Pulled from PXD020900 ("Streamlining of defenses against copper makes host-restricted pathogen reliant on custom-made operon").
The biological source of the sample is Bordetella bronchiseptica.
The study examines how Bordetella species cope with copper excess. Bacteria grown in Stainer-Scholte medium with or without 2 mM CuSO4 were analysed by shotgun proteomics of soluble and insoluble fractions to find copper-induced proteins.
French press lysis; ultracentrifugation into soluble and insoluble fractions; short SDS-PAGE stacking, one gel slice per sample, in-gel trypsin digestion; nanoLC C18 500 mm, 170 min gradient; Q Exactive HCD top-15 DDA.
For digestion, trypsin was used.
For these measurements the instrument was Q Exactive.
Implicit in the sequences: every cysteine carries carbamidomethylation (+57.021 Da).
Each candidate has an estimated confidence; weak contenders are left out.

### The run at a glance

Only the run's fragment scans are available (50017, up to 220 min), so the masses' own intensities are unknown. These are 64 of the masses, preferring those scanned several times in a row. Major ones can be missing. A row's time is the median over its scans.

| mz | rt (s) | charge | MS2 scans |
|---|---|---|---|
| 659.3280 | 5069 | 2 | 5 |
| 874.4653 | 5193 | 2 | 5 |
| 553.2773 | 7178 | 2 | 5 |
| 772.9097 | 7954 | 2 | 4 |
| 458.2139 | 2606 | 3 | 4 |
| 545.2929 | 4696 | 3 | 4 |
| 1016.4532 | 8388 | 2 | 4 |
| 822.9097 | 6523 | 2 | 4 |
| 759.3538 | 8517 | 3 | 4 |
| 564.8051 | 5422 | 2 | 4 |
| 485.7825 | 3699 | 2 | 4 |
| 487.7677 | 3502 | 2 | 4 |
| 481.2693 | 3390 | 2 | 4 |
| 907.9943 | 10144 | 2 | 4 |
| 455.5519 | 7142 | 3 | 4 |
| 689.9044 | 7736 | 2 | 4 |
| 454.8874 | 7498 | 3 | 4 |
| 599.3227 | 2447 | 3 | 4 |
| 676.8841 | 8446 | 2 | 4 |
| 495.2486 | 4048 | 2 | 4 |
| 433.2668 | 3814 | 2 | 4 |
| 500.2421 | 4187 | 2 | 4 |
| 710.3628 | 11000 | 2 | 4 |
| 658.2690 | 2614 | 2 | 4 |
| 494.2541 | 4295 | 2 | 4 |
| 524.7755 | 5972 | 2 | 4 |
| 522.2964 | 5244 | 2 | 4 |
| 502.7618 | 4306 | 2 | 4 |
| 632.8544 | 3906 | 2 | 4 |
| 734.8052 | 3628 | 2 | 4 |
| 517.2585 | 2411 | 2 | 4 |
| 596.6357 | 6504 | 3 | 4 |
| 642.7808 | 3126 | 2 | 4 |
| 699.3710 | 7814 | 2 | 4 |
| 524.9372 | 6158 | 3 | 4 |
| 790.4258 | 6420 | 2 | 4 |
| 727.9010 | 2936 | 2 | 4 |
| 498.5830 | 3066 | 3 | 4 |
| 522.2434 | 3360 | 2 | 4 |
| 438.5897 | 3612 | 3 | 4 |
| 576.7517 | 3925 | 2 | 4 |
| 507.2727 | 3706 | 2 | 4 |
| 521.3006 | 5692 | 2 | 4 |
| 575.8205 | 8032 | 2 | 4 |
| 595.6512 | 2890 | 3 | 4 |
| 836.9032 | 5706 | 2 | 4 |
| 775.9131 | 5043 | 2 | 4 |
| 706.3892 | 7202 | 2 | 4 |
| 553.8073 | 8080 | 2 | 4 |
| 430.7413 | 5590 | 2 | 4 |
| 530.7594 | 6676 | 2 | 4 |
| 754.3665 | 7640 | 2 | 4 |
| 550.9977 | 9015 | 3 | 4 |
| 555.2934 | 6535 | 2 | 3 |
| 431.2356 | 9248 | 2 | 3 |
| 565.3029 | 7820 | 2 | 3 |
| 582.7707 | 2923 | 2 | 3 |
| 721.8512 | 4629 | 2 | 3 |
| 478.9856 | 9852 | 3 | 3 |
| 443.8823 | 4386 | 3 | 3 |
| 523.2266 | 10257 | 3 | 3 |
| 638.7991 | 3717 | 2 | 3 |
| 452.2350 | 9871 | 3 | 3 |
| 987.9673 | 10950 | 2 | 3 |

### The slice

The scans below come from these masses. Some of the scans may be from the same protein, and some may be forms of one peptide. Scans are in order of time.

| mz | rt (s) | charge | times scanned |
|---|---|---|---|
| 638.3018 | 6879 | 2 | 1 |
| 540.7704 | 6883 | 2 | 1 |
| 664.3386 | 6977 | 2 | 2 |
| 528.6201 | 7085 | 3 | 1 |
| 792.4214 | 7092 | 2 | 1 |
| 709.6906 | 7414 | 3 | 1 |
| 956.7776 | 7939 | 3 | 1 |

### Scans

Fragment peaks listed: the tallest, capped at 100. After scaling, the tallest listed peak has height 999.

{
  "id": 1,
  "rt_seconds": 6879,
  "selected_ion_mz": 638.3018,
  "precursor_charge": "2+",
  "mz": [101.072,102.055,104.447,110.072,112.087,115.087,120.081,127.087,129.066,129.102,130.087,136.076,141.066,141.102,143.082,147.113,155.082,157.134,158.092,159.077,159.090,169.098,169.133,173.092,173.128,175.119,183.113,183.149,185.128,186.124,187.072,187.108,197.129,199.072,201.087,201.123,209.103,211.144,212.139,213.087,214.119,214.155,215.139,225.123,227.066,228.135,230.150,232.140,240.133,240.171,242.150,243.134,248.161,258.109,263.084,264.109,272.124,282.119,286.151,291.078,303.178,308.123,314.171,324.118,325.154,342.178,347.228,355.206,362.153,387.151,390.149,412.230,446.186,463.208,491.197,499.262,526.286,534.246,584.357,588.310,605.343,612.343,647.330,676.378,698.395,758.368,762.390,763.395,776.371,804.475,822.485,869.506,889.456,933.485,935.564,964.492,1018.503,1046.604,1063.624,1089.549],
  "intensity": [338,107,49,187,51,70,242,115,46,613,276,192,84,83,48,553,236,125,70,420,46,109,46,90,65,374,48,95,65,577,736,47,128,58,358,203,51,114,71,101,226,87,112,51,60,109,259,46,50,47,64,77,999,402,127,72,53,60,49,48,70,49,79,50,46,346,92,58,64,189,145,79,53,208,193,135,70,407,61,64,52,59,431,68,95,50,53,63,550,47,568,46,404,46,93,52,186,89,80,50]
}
Fragment annotation:
* 187.072 = b2
* 776.371 = y6
* 647.330 = y5
* 159.077 = a2
* 534.246 = y4
* 889.456 = y7
* 258.109 = b3
* 175.119 = y1
* 101.072 = imm Q
* 463.208 = y3
* 387.151 = b4
* 1018.503 = y8
* 102.055 = imm E
* 314.171 = AEL internal
* 303.178 = y2
* 158.092 = y1-NH3
* 446.186 = y3-NH3
* 272.124 = AAE internal
* 112.087 = imm R-NH3
* 758.368 = y6-H2O
* 286.151 = y2-NH3
Proposed peptide: DAAELELACQR
ID confidence: 0.99
Source protein: Muramoyltetrapeptide carboxypeptidase (L490_2858, A0ABR4RCG4)

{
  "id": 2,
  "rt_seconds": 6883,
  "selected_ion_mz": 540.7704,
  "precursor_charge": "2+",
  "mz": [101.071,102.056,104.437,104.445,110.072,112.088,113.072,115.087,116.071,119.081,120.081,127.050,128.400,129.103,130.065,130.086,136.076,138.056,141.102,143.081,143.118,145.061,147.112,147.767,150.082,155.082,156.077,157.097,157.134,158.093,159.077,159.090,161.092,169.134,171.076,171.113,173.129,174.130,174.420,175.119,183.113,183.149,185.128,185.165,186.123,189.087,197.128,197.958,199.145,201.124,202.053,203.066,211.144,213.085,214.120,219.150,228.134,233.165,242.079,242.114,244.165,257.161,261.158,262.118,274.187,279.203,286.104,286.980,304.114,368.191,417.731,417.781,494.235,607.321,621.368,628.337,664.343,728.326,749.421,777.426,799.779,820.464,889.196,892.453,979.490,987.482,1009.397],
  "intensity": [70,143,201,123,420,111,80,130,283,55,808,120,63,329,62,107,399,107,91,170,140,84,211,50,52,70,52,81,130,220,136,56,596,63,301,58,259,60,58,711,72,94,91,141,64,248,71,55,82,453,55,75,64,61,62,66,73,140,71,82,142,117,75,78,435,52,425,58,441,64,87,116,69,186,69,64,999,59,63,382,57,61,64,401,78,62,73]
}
Fragment annotation:
* 664.343 = y6
* 120.081 = imm F
* 175.119 = y1
* 161.092 = a2
* 304.114 = b3
* 274.187 = y2
* 286.104 = b3-H2O
* 892.453 = y8
* 777.426 = y7
* 171.076 = b2-H2O
* 189.087 = b2
* 158.093 = y1-NH3
* 607.321 = y5
* 102.056 = imm E
* 143.118 = LG-CO internal
* 257.161 = y2-NH3
* 112.088 = imm R-NH3
* 262.118 = GGF internal
* 979.490 = y9
* 203.066 = SD internal
* 228.134 = LGG internal
* 171.113 = LG internal
Proposed peptide: TSDLGGFEVR
ID confidence: 0.99
Source protein: Pirin family protein (L490_2766, A0ABR4RJF6)

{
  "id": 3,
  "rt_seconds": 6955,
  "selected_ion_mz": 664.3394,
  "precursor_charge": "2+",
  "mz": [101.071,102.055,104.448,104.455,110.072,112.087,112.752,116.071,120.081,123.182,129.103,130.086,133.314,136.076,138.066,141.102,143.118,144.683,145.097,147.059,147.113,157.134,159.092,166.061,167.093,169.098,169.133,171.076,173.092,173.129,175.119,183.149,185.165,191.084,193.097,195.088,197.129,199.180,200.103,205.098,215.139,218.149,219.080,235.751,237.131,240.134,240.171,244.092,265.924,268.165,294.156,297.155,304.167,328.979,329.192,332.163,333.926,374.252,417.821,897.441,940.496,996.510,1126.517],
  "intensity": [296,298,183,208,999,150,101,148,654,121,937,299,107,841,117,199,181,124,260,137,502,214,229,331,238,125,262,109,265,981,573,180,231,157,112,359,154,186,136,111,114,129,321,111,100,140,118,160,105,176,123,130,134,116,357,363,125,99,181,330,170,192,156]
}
Fragment annotation:
* 175.119 = y1
* 332.163 = b3
* 329.192 = y3
* 897.441 = y9
* 219.080 = b2
* 102.055 = imm E
* 996.510 = y10
* 268.165 = b3-CH4SO
* 191.084 = a2
* 112.087 = imm R-NH3
* 304.167 = a3
Proposed peptide: M[Oxidation]ALVGGEPLDGPR
ID confidence: 0.90
Source protein: Pirin family protein (L490_2766, A0ABR4RJF6)

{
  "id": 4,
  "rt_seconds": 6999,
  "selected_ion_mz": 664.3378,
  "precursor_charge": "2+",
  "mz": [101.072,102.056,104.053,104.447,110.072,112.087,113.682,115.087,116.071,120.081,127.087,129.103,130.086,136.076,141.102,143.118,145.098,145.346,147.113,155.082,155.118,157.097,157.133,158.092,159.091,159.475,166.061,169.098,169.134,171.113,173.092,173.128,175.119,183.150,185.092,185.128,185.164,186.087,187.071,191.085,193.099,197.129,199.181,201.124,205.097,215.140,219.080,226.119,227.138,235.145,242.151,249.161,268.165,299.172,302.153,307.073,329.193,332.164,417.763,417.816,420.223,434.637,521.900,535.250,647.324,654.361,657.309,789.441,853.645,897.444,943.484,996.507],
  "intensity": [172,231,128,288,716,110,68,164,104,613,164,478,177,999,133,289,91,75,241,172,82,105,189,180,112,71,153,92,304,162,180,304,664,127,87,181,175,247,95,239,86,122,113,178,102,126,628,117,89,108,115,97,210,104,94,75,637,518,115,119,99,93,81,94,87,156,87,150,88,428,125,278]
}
Same precursor as scan 3. Shared peaks include that scan's b2, b3, y1, y3, y9 and y10.
Fragment annotation:
* 175.119 = y1
* 329.193 = y3
* 219.080 = b2
* 332.164 = b3
* 897.444 = y9
* 996.507 = y10
* 191.085 = a2
* 102.056 = imm E
* 268.165 = b3-CH4SO
* 158.092 = y1-NH3
* 155.082 = b2-CH4SO
* 654.361 = y6
* 104.053 = imm M
* 112.087 = imm R-NH3
Proposed peptide: M[Oxidation]ALVGGEPLDGPR
ID confidence: 0.99
Source protein: Pirin family protein (L490_2766, A0ABR4RJF6)

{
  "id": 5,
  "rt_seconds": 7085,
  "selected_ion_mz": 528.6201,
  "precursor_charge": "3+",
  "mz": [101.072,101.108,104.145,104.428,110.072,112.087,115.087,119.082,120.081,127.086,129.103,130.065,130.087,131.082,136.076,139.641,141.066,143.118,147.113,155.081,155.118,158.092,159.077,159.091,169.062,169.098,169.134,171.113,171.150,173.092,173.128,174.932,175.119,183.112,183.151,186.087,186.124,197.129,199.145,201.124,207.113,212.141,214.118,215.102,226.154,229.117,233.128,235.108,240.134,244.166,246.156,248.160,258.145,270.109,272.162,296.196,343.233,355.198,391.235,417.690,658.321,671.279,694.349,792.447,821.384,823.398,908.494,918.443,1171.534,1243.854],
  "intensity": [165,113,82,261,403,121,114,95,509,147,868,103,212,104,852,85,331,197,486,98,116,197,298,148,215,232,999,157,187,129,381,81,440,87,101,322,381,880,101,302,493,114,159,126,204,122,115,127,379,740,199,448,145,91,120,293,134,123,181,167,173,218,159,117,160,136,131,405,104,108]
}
Fragment annotation:
* 169.134 = a2
* 197.129 = b2
* 129.103 = y1-H2O
* 136.076 = imm Y
* 147.113 = y1
* 248.160 = y2
* 918.443 = y8
* 110.072 = imm H
* 240.134 = VTG-H2O internal
* 296.196 = b3
* 671.279 = PYGHTD internal
* 130.087 = y1-NH3
* 658.321 = y6
* 821.384 = y7
* 258.145 = VTG internal
* 173.092 = y3-H2O(2+)
* 272.162 = TGL internal
* 101.108 = imm K
Proposed peptide: VPVVTGLPYGHTDTK
ID confidence: 0.99
Source protein: Muramoyltetrapeptide carboxypeptidase (L490_2858, A0ABR4RCG4)

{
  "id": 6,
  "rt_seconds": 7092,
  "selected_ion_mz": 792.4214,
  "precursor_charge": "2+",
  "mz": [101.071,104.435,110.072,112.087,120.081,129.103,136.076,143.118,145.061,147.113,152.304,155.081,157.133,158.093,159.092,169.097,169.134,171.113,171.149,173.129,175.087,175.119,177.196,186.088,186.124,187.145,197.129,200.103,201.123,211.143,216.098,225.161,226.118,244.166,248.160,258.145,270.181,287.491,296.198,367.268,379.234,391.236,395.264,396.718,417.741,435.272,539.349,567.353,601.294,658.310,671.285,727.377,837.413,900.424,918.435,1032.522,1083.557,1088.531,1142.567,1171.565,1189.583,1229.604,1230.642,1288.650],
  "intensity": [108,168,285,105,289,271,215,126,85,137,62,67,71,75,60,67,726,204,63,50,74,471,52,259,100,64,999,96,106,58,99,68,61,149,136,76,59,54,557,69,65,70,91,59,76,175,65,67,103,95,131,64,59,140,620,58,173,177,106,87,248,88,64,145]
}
Same neutral mass as scan 5, at another charge and at about the same time. The peaks in common include scan 5's b2, b3, y1, y2, y6 and y8.
Fragment annotation:
* 197.129 = b2
* 169.134 = a2
* 918.435 = y8
* 296.198 = b3
* 110.072 = imm H
* 129.103 = y1-H2O
* 1189.583 = y11
* 136.076 = imm Y
* 171.113 = GL internal
* 1088.531 = y10
* 1288.650 = y12
* 900.424 = y8-H2O
* 147.113 = y1
* 248.160 = y2
* 143.118 = GL-CO internal
* 201.123 = VT internal
* 601.294 = y5
* 658.310 = y6
* 395.264 = b4
* 1171.565 = y11-H2O
* 258.145 = VTG internal
* 367.268 = a4
* 567.353 = PVVTGL internal
* 211.143 = LP internal
* 173.129 = VT-CO internal
Proposed peptide: VPVVTGLPYGHTDTK
ID confidence: 0.99
Source protein: Muramoyltetrapeptide carboxypeptidase (L490_2858, A0ABR4RCG4)

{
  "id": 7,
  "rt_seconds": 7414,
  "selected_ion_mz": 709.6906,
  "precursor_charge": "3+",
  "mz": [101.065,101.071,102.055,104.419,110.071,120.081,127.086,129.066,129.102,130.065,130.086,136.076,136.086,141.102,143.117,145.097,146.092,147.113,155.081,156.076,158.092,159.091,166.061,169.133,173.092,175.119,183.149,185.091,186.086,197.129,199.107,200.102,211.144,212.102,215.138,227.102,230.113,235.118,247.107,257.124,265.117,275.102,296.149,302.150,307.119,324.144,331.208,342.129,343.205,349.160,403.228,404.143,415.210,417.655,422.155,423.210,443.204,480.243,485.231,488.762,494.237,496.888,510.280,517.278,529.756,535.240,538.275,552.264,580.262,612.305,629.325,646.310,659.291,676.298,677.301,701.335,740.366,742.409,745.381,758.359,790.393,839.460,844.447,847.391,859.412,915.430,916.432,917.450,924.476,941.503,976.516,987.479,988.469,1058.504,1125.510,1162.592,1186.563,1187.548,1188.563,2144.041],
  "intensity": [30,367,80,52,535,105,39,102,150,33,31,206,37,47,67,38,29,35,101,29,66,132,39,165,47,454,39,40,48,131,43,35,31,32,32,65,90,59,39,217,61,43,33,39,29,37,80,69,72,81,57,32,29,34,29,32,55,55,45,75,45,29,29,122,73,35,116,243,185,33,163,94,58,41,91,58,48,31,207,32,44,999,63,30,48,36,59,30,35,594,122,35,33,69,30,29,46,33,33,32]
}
Fragment annotation:
* 941.503 = y9
* 110.071 = imm H
* 175.119 = y1
* 101.071 = imm Q
* 745.381 = y7
* 136.076 = imm Y
* 517.278 = y5
* 538.275 = b5
* 120.081 = imm F
* 155.081 = b2
* 646.310 = y6
* 331.208 = y3
* 102.055 = imm E
* 529.756 = b10(2+)
* 1058.504 = b10
* 158.092 = y1-NH3
* 844.447 = y8
* 701.335 = b6
* 859.412 = b8
* 1186.563 = b11
* 485.231 = b9-H2O(2+)
* 494.237 = b9(2+)
* 127.086 = a2
* 302.150 = b3
* 924.476 = y9-NH3
* 987.479 = b9
* 758.359 = b7
* 510.280 = a5
Proposed peptide: PGFVHYGTQAQPVVEGEGVR
ID confidence: 0.99
Source protein: Pirin family protein (L490_2766, A0ABR4RJF6)

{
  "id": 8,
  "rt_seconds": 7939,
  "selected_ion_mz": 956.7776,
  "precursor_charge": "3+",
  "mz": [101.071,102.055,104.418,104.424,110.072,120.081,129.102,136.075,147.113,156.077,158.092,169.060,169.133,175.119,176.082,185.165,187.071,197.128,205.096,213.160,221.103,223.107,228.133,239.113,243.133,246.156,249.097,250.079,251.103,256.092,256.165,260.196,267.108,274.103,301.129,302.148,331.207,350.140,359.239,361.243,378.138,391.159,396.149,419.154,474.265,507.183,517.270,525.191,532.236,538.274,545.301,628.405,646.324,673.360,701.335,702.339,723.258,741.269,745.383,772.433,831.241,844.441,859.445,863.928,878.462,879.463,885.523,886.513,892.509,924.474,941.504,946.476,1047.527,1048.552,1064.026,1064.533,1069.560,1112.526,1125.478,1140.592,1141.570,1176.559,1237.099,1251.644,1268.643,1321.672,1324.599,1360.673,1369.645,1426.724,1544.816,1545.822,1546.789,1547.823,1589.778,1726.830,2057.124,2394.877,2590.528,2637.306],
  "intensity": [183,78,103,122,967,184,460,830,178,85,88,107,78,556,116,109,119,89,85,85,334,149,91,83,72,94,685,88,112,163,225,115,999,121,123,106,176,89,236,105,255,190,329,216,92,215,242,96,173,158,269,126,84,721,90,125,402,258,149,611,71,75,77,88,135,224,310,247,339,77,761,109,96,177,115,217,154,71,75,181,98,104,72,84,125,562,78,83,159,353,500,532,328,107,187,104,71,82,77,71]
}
Fragment annotation:
* 267.108 = b2
* 110.072 = imm H
* 136.075 = imm Y
* 941.504 = y9
* 249.097 = b2-H2O
* 175.119 = y1
* 723.258 = b6-H2O
* 1426.724 = y14
* 396.149 = b3
* 741.269 = b6
* 378.138 = b3-H2O
* 517.270 = y5
* 1064.533 = y20(2+) iso1
* 507.183 = b4-H2O
* 1589.778 = y15
* 120.081 = imm F
* 101.071 = imm Q
* 1140.592 = y11
* 331.207 = y3
* 1369.645 = y25(2+)
* 538.274 = PGFVH internal
* 1069.560 = y10
* 745.383 = y7
* 1268.643 = y12
* 702.339 = PGFVHY internal iso1
* 301.129 = HY internal
* 187.071 = EG internal
* 1064.026 = y20(2+)
* 169.060 = EG-H2O internal
* 302.148 = PGF internal
* 1726.830 = y16
* 525.191 = b4
* 701.335 = PGFVHY internal
* 197.128 = PV internal
* 863.928 = y16(2+)
* 158.092 = y1-NH3
* 205.096 = GF internal
* 646.324 = y6
* 1251.644 = y12-NH3
* 239.113 = a2
* 102.055 = a1
* 169.133 = PV-CO internal
* 924.474 = y9-NH3
* 844.441 = y8
* 1112.526 = y21-H2O(2+)
Proposed peptide: EHEETDPGFVHYGTQAQPVVEGEGVR picked at isotope +1
ID confidence: 0.99
Source protein: Pirin family protein (L490_2766, A0ABR4RJF6)

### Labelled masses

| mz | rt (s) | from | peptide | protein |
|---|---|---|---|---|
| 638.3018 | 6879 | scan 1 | DAAELELACQR | Muramoyltetrapeptide carboxypeptidase (A0ABR4RCG4) |
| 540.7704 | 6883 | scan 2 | TSDLGGFEVR | Pirin family protein (A0ABR4RJF6) |
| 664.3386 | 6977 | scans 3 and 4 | M[Oxidation]ALVGGEPLDGPR | Pirin family protein (A0ABR4RJF6) |
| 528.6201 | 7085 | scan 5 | VPVVTGLPYGHTDTK | Muramoyltetrapeptide carboxypeptidase (A0ABR4RCG4) |
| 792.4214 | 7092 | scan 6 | VPVVTGLPYGHTDTK | Muramoyltetrapeptide carboxypeptidase (A0ABR4RCG4) |
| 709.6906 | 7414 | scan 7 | PGFVHYGTQAQPVVEGEGVR | Pirin family protein (A0ABR4RJF6) |
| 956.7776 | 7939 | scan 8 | EHEETDPGFVHYGTQAQPVVEGEGVR picked at isotope +1 | Pirin family protein (A0ABR4RJF6) |

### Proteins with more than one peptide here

- Scans 1, 5 and 6: 2 peptides of Muramoyltetrapeptide carboxypeptidase (L490_2858, A0ABR4RCG4). These scans cover residues 52-62 and 292-306 of its 333 residues.
- Scans 2, 3, 4, 7 and 8: 4 peptides of Pirin family protein (L490_2766, A0ABR4RJF6). These scans cover residues 20-29, 136-161 and 244-256 of its 301 residues.